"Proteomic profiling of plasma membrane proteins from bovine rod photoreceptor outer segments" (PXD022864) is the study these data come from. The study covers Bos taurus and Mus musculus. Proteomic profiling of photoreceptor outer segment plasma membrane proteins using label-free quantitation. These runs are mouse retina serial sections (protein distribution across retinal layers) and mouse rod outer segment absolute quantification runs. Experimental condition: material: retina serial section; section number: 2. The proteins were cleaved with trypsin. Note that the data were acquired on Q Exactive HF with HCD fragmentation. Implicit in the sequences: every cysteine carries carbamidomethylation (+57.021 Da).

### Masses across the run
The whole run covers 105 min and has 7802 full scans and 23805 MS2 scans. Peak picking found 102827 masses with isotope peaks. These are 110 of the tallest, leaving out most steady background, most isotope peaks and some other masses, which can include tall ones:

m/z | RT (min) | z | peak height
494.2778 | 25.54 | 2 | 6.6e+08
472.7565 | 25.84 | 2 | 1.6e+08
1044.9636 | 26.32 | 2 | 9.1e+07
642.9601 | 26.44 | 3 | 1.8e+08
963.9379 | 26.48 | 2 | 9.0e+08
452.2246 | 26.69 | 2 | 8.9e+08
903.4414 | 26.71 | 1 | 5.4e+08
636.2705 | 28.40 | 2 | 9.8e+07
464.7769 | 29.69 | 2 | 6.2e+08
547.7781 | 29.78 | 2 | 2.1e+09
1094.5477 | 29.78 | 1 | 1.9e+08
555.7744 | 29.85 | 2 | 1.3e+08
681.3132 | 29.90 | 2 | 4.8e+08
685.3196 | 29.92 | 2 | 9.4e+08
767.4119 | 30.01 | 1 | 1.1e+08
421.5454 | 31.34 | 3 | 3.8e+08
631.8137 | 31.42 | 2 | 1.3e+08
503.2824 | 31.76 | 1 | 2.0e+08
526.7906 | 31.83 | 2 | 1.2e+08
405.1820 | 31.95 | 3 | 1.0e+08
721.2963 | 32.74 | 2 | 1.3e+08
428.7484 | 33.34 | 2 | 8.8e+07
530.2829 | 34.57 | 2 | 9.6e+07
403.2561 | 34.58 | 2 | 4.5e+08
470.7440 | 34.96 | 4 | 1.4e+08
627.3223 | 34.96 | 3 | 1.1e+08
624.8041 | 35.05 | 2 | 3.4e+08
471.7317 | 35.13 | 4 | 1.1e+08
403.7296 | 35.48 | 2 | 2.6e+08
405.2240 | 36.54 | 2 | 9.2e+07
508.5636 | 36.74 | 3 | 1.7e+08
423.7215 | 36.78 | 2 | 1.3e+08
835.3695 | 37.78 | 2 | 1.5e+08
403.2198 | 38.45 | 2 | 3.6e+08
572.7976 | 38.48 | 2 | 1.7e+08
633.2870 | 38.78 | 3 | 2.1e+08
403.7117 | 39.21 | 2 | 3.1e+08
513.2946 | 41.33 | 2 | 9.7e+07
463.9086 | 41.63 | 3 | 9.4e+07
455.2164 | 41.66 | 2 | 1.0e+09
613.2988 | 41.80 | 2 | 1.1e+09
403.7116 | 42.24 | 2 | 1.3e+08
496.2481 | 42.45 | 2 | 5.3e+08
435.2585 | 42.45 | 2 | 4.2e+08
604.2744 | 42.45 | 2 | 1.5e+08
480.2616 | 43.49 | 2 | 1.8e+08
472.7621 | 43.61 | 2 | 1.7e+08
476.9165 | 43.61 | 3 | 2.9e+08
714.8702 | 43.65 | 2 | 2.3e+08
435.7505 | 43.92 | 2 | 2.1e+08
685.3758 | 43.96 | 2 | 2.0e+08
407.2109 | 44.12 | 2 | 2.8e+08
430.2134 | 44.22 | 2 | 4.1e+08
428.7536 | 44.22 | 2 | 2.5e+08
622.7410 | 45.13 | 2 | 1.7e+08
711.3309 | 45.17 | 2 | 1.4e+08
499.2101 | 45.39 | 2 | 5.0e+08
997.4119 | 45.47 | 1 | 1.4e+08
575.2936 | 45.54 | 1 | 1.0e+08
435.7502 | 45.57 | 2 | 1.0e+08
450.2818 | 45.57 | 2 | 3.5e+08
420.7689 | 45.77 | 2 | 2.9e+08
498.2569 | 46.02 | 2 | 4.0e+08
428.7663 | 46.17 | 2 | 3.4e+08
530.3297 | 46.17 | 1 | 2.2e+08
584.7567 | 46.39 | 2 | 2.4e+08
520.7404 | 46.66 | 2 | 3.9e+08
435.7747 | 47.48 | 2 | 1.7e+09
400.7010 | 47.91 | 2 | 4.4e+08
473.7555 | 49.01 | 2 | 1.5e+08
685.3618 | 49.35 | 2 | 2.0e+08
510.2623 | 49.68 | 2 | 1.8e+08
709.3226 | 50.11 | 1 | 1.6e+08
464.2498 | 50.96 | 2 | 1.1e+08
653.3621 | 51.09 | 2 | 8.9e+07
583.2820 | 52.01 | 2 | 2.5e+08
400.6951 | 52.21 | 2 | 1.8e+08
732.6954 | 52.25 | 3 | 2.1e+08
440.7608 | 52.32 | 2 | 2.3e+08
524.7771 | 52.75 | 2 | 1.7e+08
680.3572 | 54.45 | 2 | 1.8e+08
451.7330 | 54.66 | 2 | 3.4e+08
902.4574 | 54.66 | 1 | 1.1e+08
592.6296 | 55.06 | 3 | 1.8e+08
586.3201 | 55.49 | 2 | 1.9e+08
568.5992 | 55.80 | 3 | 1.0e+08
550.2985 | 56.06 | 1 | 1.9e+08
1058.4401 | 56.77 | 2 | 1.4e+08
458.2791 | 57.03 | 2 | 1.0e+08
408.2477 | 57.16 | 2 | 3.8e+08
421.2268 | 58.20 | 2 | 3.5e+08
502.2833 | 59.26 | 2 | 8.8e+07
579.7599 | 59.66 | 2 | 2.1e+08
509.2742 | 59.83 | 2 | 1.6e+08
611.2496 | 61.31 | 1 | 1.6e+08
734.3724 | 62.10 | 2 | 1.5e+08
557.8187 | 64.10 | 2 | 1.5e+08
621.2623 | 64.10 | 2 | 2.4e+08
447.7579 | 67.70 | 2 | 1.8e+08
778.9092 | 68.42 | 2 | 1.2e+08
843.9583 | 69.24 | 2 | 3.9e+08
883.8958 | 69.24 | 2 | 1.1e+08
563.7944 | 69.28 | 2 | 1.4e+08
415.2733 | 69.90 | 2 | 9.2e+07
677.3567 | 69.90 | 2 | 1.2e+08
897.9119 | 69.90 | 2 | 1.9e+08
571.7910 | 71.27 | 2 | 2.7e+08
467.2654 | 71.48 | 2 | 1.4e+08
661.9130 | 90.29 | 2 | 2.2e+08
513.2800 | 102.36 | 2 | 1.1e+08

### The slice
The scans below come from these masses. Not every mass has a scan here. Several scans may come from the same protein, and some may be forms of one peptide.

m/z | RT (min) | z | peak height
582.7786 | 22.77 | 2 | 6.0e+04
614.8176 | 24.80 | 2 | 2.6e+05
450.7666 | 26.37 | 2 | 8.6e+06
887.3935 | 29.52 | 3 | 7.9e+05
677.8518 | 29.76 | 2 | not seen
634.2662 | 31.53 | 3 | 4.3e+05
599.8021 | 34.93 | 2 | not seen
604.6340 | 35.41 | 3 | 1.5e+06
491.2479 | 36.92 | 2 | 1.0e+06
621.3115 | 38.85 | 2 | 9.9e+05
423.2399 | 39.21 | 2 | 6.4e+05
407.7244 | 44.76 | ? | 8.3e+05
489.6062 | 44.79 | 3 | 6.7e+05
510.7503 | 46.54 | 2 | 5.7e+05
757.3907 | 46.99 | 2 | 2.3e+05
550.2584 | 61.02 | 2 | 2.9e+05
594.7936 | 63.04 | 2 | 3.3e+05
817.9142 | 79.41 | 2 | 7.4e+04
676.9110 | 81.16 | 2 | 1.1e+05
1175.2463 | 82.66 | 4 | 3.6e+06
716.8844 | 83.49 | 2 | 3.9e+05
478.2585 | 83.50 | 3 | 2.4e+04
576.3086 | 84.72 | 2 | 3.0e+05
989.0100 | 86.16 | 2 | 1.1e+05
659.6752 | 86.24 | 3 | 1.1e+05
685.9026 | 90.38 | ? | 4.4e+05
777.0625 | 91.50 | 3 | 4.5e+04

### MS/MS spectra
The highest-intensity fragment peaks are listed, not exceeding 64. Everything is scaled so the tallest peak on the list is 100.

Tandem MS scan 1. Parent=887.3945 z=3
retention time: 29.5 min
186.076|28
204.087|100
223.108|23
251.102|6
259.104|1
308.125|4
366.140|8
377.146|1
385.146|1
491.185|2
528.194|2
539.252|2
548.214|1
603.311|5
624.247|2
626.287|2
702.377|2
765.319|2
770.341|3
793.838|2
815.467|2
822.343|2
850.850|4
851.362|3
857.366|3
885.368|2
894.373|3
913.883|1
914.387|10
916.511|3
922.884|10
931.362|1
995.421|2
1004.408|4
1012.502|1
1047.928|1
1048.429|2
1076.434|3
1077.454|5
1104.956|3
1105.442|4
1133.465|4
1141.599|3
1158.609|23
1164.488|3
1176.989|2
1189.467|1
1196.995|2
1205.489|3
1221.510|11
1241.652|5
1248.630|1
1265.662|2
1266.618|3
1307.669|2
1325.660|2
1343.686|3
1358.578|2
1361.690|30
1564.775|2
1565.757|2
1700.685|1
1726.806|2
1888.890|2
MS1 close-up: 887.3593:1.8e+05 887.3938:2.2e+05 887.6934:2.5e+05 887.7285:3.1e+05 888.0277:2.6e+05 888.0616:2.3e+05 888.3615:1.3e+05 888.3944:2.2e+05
Peak labels:
mz,ion
603.311,y5
702.377,y6 +V
815.467,y7 +L
916.511,y8 +T
1012.502,b9
186.076,oxonium HexNAc-H2O
204.087,oxonium HexNAc
366.140,oxonium HexHexNAc
528.194,oxonium Hex2HexNAc
1158.609,Y0
1361.690,Y1
1564.775,Y2
1726.806,Y3
1888.890,Y4
Peptide: N[+1501.5553]QTLVQDNVK
Confidence: good, 90%
Protein: Aquaporin-1 (Aqp1, Q02013)

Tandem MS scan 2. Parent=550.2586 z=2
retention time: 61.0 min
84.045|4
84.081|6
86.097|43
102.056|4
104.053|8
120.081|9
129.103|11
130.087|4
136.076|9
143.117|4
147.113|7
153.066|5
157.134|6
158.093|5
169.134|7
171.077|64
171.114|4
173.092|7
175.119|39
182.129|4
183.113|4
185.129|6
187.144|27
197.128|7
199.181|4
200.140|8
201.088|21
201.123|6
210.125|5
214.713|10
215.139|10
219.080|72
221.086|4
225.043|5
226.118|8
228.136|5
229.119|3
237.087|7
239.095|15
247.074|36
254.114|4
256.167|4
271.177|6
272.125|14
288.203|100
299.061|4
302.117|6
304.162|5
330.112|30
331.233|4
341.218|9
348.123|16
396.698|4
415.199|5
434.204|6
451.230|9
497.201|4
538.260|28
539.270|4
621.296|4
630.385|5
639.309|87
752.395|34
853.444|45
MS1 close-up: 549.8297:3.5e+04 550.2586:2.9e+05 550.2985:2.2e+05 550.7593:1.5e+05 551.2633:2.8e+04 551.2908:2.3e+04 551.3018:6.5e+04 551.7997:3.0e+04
Peak labels:
mz,ion
175.119,y1 +R
304.162,y2 +E
451.230,y3 +F
538.260,y4 +S
639.309,y5 +T
752.395,y6 +L
853.444,y7 +T
247.074,b2 +DM
348.123,b3 +T
158.093,y1-17
434.204,y3-17
621.296,y5-18
330.112,b3-18
219.080,a2
187.144,internal TL-28
197.128,internal TL-18
215.139,internal TL
84.045,immonium E-18
86.097,immonium L/I
102.056,immonium E
104.053,immonium M
120.081,immonium F
Peptide: DMTLTSFER
Confidence: firm, 99%
Protein: Tetratricopeptide repeat protein 8 (Ttc8, Q8VD72)

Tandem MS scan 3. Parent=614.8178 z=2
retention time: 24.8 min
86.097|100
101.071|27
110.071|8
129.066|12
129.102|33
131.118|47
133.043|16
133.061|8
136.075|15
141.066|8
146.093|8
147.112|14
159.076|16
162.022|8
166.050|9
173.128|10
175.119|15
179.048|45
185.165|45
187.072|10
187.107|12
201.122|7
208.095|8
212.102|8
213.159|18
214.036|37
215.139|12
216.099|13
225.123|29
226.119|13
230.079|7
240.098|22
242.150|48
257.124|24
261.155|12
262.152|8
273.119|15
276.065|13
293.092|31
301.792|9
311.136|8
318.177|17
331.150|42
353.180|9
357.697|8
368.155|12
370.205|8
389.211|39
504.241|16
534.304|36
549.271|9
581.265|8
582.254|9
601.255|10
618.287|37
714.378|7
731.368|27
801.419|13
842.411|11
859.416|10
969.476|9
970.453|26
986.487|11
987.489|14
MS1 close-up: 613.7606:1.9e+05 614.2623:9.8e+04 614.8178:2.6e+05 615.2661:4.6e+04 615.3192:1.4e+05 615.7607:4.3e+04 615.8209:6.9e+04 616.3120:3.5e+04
Peak labels:
mz,ion
147.112,y1 +K
261.155,y2 +N
318.177,y3 +G
389.211,y4 +A
504.241,y5 +D
618.287,y6 +N
731.368,y7 +L
859.416,y8 +Q
987.489,y9 +Q
242.150,b2 +LQ
370.205,b3 +Q
129.102,y1-18
601.255,y6-17
842.411,y8-17
969.476,y9-18
970.453,y9-17
549.271,y10-18(2+)
225.123,b2-17
353.180,b3-17
86.097,immonium L/I
101.071,immonium Q
Peptide: LQQQLNDAGNK
Confidence: firm, 99%
Protein: Centrosomal protein of 120 kDa (Cep120, Q7TSG1)

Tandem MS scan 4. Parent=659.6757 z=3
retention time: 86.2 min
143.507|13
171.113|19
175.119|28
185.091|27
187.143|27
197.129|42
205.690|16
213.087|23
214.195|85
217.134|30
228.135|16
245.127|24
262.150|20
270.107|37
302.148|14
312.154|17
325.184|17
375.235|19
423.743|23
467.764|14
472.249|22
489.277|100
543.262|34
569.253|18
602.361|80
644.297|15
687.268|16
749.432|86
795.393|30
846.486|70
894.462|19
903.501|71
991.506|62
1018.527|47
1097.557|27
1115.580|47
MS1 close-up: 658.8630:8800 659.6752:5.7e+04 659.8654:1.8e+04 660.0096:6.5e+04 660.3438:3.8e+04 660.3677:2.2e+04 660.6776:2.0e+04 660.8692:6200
Peak labels:
mz,ion
175.119,y1 +R
262.150,y2 +S
375.235,y3 +L
489.277,y4 +N
602.361,y5 +I
749.432,y6 +F
846.486,y7 +P
423.743,y7(2+)
903.501,y8 +G
1018.527,y9 +D
1115.580,y10 +P
171.113,b2 +LG
245.127,y2-17
472.249,y4-17
1097.557,y10-18
325.184,b4-18
543.262,b6-18
185.091,internal SP
213.087,internal PD
228.135,internal IN
270.107,internal PDG
302.148,internal GPF
Peptide: LGTASMLTSPDGPFINLSR
Confidence: firm, 99%
Protein: Tetratricopeptide repeat protein 8 (Ttc8, Q8VD72)

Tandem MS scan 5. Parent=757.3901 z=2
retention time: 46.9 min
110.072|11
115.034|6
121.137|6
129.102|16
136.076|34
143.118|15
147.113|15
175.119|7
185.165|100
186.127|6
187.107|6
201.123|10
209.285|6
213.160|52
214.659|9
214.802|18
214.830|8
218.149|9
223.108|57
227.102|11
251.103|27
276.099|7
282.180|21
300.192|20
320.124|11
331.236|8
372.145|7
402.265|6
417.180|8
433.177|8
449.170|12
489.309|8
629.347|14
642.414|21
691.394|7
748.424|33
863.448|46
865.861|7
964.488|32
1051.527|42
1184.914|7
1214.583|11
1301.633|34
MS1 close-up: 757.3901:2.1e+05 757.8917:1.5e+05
Peak labels:
mz,ion
147.113,y1 +K
218.149,y2 +A
331.236,y3 +L
402.265,y4 +A
489.309,y5 +S
691.394,y7 +TT
748.424,y8 +G
863.448,y9 +N[+0.9840]
964.488,y10 +T
1051.527,y11 +S
1214.583,y12 +Y
1301.633,y13 +S
213.160,b2 +LV
300.192,b3 +S
129.102,y1-18
201.123,y2-17
282.180,b3-18
185.165,a2
187.107,internal VS
223.108,internal SY-28
251.103,internal SY
136.076,immonium Y
Peptide: LVSYSTN[+0.9840]GTTSALAK
Confidence: firm, 99%
Protein: NAD(+) hydrolase SARM1 (Sarm1, Q6PDS3)

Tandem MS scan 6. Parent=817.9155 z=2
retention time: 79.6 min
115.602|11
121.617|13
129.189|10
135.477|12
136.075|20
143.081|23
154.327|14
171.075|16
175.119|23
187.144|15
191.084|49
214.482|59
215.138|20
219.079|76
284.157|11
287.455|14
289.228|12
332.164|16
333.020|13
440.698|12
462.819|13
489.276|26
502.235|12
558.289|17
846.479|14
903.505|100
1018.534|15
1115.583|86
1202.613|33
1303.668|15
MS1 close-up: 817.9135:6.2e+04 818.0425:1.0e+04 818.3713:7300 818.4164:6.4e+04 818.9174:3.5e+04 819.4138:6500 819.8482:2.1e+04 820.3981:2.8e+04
Compared with scan 4, the neutral mass is about 342.19 Da lighter. Shared peaks include that scan's y1, y4, y7, y8, y9 and y10.
Peak labels:
mz,ion
175.119,y1 +R
489.276,y4 +NLS
846.479,y7 +PFI
903.505,y8 +G
1018.534,y9 +D
1115.583,y10 +P
558.289,y10(2+)
1202.613,y11 +S
1303.668,y12 +T
219.079,b2 +SM
332.164,b3 +L
502.235,b5-18
191.084,a2
187.144,internal LT-28
215.138,internal LT
Peptide: SMLTSPDGPFINLSR
Confidence: firm, 99%
Protein: Tetratricopeptide repeat protein 8 (Ttc8, Q8VD72)

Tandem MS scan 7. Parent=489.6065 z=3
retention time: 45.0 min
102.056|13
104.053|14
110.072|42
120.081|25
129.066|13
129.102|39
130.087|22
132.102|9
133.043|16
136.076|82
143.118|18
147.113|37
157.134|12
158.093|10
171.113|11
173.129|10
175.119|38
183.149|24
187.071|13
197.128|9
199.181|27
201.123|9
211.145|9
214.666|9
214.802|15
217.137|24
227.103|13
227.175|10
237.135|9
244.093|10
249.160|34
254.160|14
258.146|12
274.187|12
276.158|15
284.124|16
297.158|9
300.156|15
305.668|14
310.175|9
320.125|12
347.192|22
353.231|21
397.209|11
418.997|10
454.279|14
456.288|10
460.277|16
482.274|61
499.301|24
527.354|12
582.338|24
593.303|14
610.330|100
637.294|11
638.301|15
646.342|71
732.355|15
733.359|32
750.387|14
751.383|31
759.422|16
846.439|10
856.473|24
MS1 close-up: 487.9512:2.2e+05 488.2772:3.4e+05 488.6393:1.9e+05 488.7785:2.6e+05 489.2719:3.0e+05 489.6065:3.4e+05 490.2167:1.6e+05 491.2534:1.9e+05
Peak labels:
mz,ion
147.113,y1 +K
276.158,y2 +E
347.192,y3 +A
460.277,y4 +I
646.342,y6 +GE
759.422,y7 +L
856.473,y8 +P
254.160,b2 +RP
353.231,b3 +V
482.274,b4 +E
610.330,b5 +Q
305.668,b5(2+)
129.102,y1-18
130.087,y1-17
258.146,y2-18
237.135,b2-17
593.303,b5-17
297.158,b5-17(2+)
454.279,a4
582.338,a5
300.156,internal LGE
397.209,internal PLGE
102.056,immonium E
Peptide: RPVEQPLGEIAEK with an M+1 precursor
Confidence: firm, 99%
Protein: Gap junction alpha-8 protein (Gja8, P28236)

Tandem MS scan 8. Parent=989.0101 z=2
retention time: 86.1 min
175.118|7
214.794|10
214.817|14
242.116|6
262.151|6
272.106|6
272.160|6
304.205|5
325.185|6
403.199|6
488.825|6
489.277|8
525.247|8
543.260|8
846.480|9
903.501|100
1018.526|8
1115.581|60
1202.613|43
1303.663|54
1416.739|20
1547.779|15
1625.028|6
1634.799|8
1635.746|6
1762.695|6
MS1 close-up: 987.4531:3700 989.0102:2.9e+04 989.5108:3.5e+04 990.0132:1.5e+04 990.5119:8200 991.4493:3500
Same neutral mass as scan 4, in a different charge state and at about the same time. Shared peaks include scan 4's y1, y2, y4, y7, y8, y9 and y10.
Peak labels:
mz,ion
175.118,y1 +R
262.151,y2 +S
489.277,y4 +NL
846.480,y7 +PFI
903.501,y8 +G
1018.526,y9 +D
1115.581,y10 +P
1202.613,y11 +S
1303.663,y12 +T
1416.739,y13 +L
1547.779,y14 +M
1634.799,y15 +S
272.160,b3 +LGT
325.185,b4-18
543.260,b6-18
403.199,internal ASML
Peptide: LGTASMLTSPDGPFINLSR
Confidence: firm, 99%
Protein: Tetratricopeptide repeat protein 8 (Ttc8, Q8VD72)

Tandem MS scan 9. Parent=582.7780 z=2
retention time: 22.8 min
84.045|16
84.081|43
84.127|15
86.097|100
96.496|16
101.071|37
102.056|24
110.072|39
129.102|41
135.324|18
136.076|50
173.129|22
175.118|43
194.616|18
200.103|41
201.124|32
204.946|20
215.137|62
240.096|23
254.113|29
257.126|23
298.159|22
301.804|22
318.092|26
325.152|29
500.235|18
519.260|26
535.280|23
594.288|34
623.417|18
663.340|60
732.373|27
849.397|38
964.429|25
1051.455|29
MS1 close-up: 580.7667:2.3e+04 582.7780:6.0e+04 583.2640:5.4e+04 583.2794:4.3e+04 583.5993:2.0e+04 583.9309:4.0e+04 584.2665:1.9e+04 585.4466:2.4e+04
Peak labels:
mz,ion
175.118,y1 +R
535.280,y5
663.340,y7 +GA
849.397,y9 +DA
964.429,y10 +D
1051.455,y11 +S
201.124,b2 +IS
173.129,a2
200.103,internal AGA
318.092,internal SDD
86.097,immonium L/I
Peptide: ISDDAGATTSAR
Confidence: firm, 99%
Protein: Keratin, type I cytoskeletal 27 (Krt27, Q9Z320) (or a close relative), a common contaminant

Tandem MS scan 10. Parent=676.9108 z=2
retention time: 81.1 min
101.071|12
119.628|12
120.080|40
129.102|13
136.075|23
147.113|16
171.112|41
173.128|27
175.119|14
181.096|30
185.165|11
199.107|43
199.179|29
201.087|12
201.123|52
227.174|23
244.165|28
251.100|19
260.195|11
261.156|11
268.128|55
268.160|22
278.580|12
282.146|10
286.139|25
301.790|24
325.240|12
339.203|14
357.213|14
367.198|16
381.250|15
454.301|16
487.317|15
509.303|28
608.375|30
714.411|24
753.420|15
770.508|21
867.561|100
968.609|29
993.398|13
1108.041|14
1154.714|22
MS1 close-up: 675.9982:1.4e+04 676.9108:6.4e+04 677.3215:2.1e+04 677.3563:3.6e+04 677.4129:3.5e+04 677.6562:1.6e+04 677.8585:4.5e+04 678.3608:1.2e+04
Peak labels:
mz,ion
147.113,y1 +K
260.195,y2 +L
487.317,y4 +QV
770.508,y7 +GLL
867.561,y8 +P
968.609,y9 +T
1154.714,y11 +SV
199.107,b2 +PT
286.139,b3 +S
753.420,b8
129.102,y1-18
181.096,b2-18
268.128,b3-18
367.198,b4-18
171.112,a2
173.128,internal VT-28
199.179,internal LL-28
201.123,internal VT
227.174,internal LL
381.250,internal PGLL
454.301,internal LLQV
509.303,internal PGLLQ
608.375,internal PGLLQV
101.071,immonium Q
Peptide: PTSVTPGLLQVLK
Confidence: firm, 99%
Protein: Solute carrier family 25 member 33 (Slc25a33, Q3TZX3)

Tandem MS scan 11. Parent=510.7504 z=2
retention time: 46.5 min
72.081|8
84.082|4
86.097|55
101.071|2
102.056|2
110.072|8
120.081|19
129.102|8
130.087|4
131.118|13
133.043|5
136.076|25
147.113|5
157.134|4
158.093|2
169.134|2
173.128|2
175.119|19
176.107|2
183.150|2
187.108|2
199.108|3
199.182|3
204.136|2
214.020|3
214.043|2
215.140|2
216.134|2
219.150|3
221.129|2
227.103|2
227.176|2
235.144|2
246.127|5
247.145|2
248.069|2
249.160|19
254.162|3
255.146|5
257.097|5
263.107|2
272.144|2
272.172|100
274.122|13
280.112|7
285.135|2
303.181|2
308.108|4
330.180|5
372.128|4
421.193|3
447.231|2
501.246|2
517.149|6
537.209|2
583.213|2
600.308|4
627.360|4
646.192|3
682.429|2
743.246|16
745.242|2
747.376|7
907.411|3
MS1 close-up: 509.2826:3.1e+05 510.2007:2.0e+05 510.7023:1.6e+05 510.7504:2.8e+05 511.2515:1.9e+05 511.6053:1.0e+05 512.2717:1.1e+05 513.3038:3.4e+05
Peak labels:
mz,ion
175.119,y1 +R
272.172,y2 +P
501.246,y4 +ND
600.308,y5 +V
747.376,y6 +F
907.411,y7 +C
274.122,b2 +IC
421.193,b3 +F
158.093,y1-17
254.162,y2-18
255.146,y2-17
246.127,a2
219.150,internal FV-28
247.145,internal FV
280.112,internal CF-28
308.108,internal CF
72.081,immonium V
86.097,immonium L/I
120.081,immonium F
133.043,immonium C(cam)
Peptide: ICFVNDPR
Confidence: firm, 99%
Protein: Bleomycin hydrolase (Blmh, Q8R016)

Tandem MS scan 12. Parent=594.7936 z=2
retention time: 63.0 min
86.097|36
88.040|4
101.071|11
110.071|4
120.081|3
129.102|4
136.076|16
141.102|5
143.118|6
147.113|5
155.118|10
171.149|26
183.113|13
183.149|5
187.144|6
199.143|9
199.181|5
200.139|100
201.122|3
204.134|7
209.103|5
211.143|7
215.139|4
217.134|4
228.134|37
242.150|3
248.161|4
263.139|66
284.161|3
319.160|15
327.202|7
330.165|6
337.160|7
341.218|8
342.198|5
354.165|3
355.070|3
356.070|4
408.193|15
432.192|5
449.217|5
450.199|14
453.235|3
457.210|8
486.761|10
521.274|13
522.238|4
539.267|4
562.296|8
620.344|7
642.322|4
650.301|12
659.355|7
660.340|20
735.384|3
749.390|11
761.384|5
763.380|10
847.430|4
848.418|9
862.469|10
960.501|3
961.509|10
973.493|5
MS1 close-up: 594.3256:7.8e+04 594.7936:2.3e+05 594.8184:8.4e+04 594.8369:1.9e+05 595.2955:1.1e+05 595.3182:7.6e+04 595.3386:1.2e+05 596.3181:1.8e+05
Peak labels:
mz,ion
263.139,y2 +PF
209.103,b2 +AH
337.160,b3 +Q
408.193,b4 +A
522.238,b5 +N
650.301,b6 +Q
763.380,b7 +L
521.274,y4-18
735.384,a7
86.097,immonium L/I
101.071,immonium Q
110.071,immonium H
120.081,immonium F
136.076,immonium Y
Peptide: AHQANQLYPF
Confidence: firm, 99%
Protein: Cytoplasmic dynein 1 heavy chain 1 (Dync1h1, Q9JHU4)

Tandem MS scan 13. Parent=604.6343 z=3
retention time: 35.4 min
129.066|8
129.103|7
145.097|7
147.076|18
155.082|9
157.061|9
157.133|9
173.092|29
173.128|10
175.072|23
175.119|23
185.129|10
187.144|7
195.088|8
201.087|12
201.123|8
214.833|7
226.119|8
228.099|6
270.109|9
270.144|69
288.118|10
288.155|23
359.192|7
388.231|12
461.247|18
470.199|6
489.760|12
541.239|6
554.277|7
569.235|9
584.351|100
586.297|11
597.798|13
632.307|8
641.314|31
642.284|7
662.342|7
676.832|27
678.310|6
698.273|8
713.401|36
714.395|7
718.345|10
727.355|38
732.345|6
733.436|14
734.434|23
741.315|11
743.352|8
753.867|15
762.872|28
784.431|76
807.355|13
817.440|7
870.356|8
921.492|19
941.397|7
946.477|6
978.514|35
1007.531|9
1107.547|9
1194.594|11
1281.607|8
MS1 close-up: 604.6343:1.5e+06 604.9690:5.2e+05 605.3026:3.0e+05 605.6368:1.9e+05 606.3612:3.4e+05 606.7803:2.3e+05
Peak labels:
mz,ion
175.119,y1 +R
388.231,y3 +VN
584.351,y5 +PV
713.401,y6 +E
784.431,y7 +A
921.492,y8 +H
461.247,y8(2+)
978.514,y9 +G
489.760,y9(2+)
1107.547,y10 +E
554.277,y10(2+)
1194.594,y11 +S
597.798,y11(2+)
1281.607,y12 +S
641.314,y12(2+)
676.832,y13(2+) +A
727.355,y14(2+) +T
762.872,y15(2+) +A
175.072,b2 +SS
288.155,b3 +L
359.192,b4 +A
632.307,y12-18(2+)
718.345,y14-18(2+)
753.867,y15-18(2+)
157.061,b2-18
270.144,b3-18
147.076,a2
145.097,internal AT-28
155.082,internal AT-18
157.133,internal LA-28
173.092,internal AT
173.128,internal SL-28
185.129,internal LA
195.088,internal GH
201.087,internal AE
201.123,internal SL
Peptide: SSLATASSEGHAEPVVNR
Confidence: firm, 99%
Protein: Isoform 3 of Transmembrane protein 237 (Tmem237, Q3V0J1-3) (or a close relative)

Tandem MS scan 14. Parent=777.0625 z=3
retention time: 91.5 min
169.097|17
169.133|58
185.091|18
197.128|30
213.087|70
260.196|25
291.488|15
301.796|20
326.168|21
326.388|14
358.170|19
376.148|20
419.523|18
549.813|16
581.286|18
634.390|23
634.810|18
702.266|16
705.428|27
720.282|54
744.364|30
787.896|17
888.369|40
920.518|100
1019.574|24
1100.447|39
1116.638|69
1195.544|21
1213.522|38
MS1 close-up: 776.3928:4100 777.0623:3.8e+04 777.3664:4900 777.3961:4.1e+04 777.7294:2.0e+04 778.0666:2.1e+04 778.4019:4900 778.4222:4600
Peak labels:
mz,ion
260.196,y2 +LK
634.390,y5 +AW[+3.9949]I
705.428,y6 +A
920.518,y8 +SQ
1116.638,y10 +PV
185.091,b2 +SP
720.282,b6
888.369,b8 +PA
1100.447,b10 +PD
1213.522,b11 +L
549.813,y10-18(2+)
702.266,b6-18
169.097,internal PA
169.133,internal PV-28
197.128,internal PV
213.087,internal PD
326.168,internal PDL
358.170,internal SQAA
376.148,internal PYD
Peptide: SPYDQEPAPDLPVSQAAW[+3.9949]ILK
Confidence: good, 85%
Alternative assignments: something unlisted (speculative, 15%)
Protein: Tetratricopeptide repeat protein 8 (Ttc8, Q8VD72)

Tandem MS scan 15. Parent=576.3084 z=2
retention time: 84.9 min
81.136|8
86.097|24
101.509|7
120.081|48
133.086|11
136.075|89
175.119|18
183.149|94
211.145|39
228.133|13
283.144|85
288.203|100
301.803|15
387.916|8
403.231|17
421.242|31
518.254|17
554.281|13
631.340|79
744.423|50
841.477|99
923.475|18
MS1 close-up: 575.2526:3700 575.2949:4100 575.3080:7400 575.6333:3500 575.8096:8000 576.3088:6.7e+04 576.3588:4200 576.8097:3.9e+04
Peak labels:
mz,ion
175.119,y1 +R
288.203,y2 +L
403.231,y3 +D
518.254,y4 +D
631.340,y5 +I
744.423,y6 +I
841.477,y7 +P
421.242,y7(2+)
283.144,a2
183.149,internal PI-28
211.145,internal PI
554.281,internal PIIDD
86.097,immonium L/I
120.081,immonium F
136.075,immonium Y
Peptide: YFPIIDDLR
Confidence: firm, 99%
Protein: Keratin, type I cytoskeletal 27 (Krt27, Q9Z320) (or a close relative), a common contaminant

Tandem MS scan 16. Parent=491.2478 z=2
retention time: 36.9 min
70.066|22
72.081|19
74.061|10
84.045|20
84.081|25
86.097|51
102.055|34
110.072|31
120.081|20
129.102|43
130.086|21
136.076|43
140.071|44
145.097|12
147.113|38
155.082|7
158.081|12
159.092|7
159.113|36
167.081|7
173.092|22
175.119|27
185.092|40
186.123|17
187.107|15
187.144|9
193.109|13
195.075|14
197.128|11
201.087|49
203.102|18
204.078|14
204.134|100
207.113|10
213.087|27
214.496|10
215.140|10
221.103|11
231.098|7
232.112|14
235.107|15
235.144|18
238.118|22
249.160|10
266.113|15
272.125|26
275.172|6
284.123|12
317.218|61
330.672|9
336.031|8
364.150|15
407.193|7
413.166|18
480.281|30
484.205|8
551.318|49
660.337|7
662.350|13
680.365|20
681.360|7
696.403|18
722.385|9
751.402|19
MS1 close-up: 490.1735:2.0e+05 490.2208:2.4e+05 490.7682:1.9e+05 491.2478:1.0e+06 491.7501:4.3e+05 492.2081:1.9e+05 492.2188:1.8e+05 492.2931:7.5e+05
Peak labels:
mz,ion
147.113,y1 +K
204.134,y2 +G
317.218,y3 +L
480.281,y4 +Y
551.318,y5 +A
680.365,y6 +E
751.402,y7 +A
231.098,b2 +ET
129.102,y1-18
130.086,y1-17
186.123,y2-18
187.107,y2-17
662.350,y6-18
213.087,b2-18
284.123,b3-18
413.166,b4-18
484.205,b5-18
102.055,a1
203.102,a2
145.097,internal TA-28
155.082,internal TA-18
173.092,internal TA
201.087,internal AE
207.113,internal AY-28
235.107,internal AY
272.125,internal AEA
364.150,internal EAY
74.061,immonium T
84.045,immonium E-18
84.081,immonium K-17
86.097,immonium L/I
136.076,immonium Y
Peptide: ETAEAYLGK
Confidence: firm, 99%
Protein: Endoplasmic reticulum chaperone BiP (Hspa5, P20029)

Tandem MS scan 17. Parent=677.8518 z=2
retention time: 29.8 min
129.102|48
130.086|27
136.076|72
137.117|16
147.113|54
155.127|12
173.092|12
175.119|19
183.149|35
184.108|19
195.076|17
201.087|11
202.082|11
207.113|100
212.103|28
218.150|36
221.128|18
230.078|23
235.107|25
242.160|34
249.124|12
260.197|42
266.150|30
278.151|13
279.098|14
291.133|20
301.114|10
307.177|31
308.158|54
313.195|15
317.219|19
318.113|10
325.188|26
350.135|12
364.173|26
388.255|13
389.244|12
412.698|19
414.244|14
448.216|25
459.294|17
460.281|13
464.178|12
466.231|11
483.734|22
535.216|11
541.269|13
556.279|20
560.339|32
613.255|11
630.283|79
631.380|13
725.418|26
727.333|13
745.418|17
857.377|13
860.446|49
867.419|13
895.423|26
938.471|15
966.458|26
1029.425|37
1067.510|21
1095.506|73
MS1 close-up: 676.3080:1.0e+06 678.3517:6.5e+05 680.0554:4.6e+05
Peak labels:
mz,ion
147.113,y1 +K
260.197,y2 +L
389.244,y3 +E
460.281,y4 +A
725.418,y7 +PPA
630.283,b6
727.333,b7 +P
364.173,b7(2+)
412.698,b8(2+) +P
895.423,b9 +A
448.216,b9(2+)
966.458,b10 +A
483.734,b10(2+)
1095.506,b11 +E
129.102,y1-18
130.086,y1-17
613.255,b6-17
938.471,a10
1067.510,a11
266.150,internal PPA
466.231,internal PPAAE
Peptide: RAEGSEPPAAELK
Confidence: firm, 99%
Protein: Isoform 3 of Transmembrane protein 237 (Tmem237, Q3V0J1-3) (or a close relative)

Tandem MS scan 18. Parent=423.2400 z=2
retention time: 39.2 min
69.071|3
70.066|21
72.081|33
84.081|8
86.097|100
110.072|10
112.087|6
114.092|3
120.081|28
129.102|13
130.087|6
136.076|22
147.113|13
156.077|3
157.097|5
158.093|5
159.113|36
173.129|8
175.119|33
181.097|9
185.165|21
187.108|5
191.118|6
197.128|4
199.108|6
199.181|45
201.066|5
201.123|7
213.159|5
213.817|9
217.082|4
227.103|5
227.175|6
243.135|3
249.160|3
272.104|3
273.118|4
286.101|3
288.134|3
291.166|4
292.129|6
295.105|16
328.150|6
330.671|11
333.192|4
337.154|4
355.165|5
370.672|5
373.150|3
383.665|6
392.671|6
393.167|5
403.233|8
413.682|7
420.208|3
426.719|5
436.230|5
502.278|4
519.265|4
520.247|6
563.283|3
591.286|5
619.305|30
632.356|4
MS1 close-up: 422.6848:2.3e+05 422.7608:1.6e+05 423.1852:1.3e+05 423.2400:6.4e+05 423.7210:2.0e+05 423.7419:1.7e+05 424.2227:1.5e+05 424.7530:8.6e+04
Peak labels:
mz,ion
175.119,y1 +R
403.233,y3 +LD
619.305,y5 +SE
227.175,b2 +II
158.093,y1-17
273.118,y2-17
199.181,a2
86.097,immonium L/I
112.087,immonium R-17
Peptide: IISELDR
Confidence: speculative, 35%
Alternative assignments: something unlisted (fair, 65%)
Protein: Centrosomal protein of 120 kDa (Cep120, Q7TSG1), if the peptide is right

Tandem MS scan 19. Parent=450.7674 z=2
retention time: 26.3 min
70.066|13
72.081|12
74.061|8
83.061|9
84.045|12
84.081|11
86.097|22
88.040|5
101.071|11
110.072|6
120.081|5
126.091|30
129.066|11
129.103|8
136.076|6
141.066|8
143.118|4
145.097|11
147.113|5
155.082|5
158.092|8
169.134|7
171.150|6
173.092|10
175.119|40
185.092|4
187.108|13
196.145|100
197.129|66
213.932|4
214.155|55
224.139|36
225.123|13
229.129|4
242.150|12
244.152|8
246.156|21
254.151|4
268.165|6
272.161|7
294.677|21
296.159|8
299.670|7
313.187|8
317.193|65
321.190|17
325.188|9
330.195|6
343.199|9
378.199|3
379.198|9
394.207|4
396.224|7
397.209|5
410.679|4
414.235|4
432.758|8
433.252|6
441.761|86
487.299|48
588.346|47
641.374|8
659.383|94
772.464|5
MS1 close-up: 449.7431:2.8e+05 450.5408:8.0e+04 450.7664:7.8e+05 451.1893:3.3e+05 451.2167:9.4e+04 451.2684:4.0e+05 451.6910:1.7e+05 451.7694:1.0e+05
Peak labels:
mz,ion
175.119,y1 +R
487.299,y4 +PSK
244.152,y4(2+)
659.383,y6 +TA
330.195,y6(2+)
772.464,y7 +I
242.150,b2 +QI
343.199,b3 +T
414.235,b4 +A
158.092,y1-17
641.374,y6-18
321.190,y6-18(2+)
224.139,b2-18
225.123,b2-17
325.188,b3-18
396.224,b4-18
397.209,b4-17
101.071,a1
214.155,a2
441.761,precursor-18(2+)
145.097,internal TA-28
155.082,internal TA-18
173.092,internal TA
185.092,internal PS
313.187,internal PSK
70.066,immonium P
74.061,immonium T
84.045,immonium Q-17
84.081,immonium K-17
86.097,immonium L/I
Peptide: QITAPSKR
Confidence: fair, 70%
Alternative assignments: something unlisted (speculative, 30%)

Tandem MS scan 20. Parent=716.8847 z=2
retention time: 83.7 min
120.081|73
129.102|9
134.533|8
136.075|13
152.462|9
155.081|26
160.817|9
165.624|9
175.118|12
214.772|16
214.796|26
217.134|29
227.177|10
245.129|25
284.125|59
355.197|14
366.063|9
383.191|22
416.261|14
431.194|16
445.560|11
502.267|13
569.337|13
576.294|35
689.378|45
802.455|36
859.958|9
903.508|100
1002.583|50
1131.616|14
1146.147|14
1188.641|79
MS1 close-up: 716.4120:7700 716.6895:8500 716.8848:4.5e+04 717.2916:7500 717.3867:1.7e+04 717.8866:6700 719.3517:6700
Peak labels:
mz,ion
175.118,y1 +R
416.261,y4 +GIA
576.294,y5 +C
689.378,y6 +L
802.455,y7 +L
903.508,y8 +T
1002.583,y9 +V
1131.616,y10 +E
1188.641,y11 +G
245.129,b2 +FP
431.194,b4 +GE
217.134,a2
155.081,internal PG
227.177,internal LL
284.125,internal PGE
383.191,internal PGEV
120.081,immonium F
Peptide: FPGEVTLLCGIAR
Confidence: firm, 99%
Protein: Tetratricopeptide repeat protein 8 (Ttc8, Q8VD72)

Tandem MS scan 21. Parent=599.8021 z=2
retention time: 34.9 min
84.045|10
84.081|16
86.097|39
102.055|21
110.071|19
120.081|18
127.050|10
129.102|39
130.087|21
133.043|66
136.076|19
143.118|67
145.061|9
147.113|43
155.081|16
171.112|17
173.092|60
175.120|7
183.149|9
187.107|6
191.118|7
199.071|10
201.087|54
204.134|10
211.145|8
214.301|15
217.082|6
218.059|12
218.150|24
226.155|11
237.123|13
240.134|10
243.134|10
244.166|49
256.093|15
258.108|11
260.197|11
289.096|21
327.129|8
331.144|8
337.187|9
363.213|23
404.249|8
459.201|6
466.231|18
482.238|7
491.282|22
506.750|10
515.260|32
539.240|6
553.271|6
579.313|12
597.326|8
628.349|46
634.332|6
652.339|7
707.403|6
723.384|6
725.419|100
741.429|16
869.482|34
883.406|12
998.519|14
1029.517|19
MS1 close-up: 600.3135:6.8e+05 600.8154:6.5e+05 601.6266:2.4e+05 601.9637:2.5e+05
Against scan 17, this peptide measures about 156.10 Da lighter. Recurring here: scan 17's y1, y2 and y7.
Peak labels:
mz,ion
147.113,y1 +K
260.197,y2 +L
725.419,y7
363.213,y7(2+)
998.519,y10 +GSE
201.087,b2 +AE
258.108,b3 +G
129.102,y1-18
130.087,y1-17
707.403,y7-18
327.129,b4-18
173.092,a2
240.134,internal PAA
337.187,internal PPAA
466.231,internal PPAAE
579.313,internal PPAAEL
84.045,immonium E-18
84.081,immonium K-17
86.097,immonium L/I
102.055,immonium E
Peptide: AEGSEPPAAELK
Confidence: good, 90%
Protein: Isoform 3 of Transmembrane protein 237 (Tmem237, Q3V0J1-3) (or a close relative)

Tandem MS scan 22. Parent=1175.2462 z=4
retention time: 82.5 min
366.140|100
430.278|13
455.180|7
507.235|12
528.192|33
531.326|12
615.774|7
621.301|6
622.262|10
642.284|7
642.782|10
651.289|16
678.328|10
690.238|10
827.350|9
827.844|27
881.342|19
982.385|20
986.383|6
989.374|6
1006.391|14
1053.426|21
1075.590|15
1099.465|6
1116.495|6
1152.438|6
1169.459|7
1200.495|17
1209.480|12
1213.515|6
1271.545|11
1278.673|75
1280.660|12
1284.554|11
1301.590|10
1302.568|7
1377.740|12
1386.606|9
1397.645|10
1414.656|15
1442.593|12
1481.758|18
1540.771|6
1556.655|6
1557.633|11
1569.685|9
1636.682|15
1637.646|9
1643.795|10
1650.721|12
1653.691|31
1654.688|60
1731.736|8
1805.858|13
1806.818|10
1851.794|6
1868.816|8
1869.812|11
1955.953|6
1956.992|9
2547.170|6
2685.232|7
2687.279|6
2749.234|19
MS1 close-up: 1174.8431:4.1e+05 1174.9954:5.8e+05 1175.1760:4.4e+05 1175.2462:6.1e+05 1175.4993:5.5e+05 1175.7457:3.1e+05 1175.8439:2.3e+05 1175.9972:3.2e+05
Peak labels: no ion series assigned
Peptide: not identified
A peptide near this m/z would explain some peaks: QTFTGHESDINAICFFPNGNAFATGSDDATCR, 3+, precursor 1174.51. Ions: y4 507.235, y5 622.262, y8 881.342, y9 982.385, y10 1053.426, b10 1116.495, y11 1200.495, b13 1414.656, y14 1442.593, y16 1653.691, b16 1868.816

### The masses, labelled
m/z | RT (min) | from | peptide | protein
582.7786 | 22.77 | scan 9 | ISDDAGATTSAR | Krt27 (or a close relative), a contaminant
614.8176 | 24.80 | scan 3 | LQQQLNDAGNK | Cep120
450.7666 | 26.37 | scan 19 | QITAPSKR (uncertain) | -
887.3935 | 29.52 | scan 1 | N[+1501.5553]QTLVQDNVK | Aqp1
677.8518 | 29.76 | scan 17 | RAEGSEPPAAELK | Tmem237 (or a close relative)
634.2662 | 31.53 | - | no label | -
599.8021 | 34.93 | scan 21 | AEGSEPPAAELK | Tmem237 (or a close relative)
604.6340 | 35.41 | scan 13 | SSLATASSEGHAEPVVNR | Tmem237 (or a close relative)
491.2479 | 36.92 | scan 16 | ETAEAYLGK | Hspa5
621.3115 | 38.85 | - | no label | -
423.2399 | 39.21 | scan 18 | IISELDR (only a guess) | Cep120, if the peptide is right
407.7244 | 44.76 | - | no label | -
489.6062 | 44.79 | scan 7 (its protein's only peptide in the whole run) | RPVEQPLGEIAEK with an M+1 precursor | Gja8 (rests on one peptide)
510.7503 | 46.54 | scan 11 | ICFVNDPR | Blmh
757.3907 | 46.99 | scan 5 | LVSYSTN[+0.9840]GTTSALAK | Sarm1
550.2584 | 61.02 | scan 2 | DMTLTSFER | Ttc8
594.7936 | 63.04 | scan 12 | AHQANQLYPF | Dync1h1
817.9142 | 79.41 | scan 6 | SMLTSPDGPFINLSR | Ttc8
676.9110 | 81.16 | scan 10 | PTSVTPGLLQVLK | Slc25a33
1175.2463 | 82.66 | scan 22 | no label | -
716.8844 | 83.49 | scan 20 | FPGEVTLLCGIAR | Ttc8
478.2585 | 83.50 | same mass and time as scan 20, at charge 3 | FPGEVTLLCGIAR | Ttc8
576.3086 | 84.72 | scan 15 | YFPIIDDLR | Krt27 (or a close relative), a contaminant
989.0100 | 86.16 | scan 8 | LGTASMLTSPDGPFINLSR | Ttc8
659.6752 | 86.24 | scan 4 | LGTASMLTSPDGPFINLSR | Ttc8
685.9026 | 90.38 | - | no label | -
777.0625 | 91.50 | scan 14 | SPYDQEPAPDLPVSQAAW[+3.9949]ILK | Ttc8

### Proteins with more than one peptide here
- Scans 2, 4, 6, 8, 14 and 20: 5 peptides of Tetratricopeptide repeat protein 8 (Ttc8, Q8VD72). These scans cover residues 34-54, 161-179, 288-300 and 377-385 of its 515 residues.
- Scans 9 and 15: 2 peptides of Keratin, type I cytoskeletal 27 (Krt27, Q9Z320), a common contaminant. These scans cover residues 128-136 and 280-291 of its 448 residues.
- Scans 13, 17 and 21: 3 peptides of Isoform 3 of Transmembrane protein 237 (Tmem237, Q3V0J1-3). These scans cover residues 42-72 of its 403 residues. Each could also come from a close relative.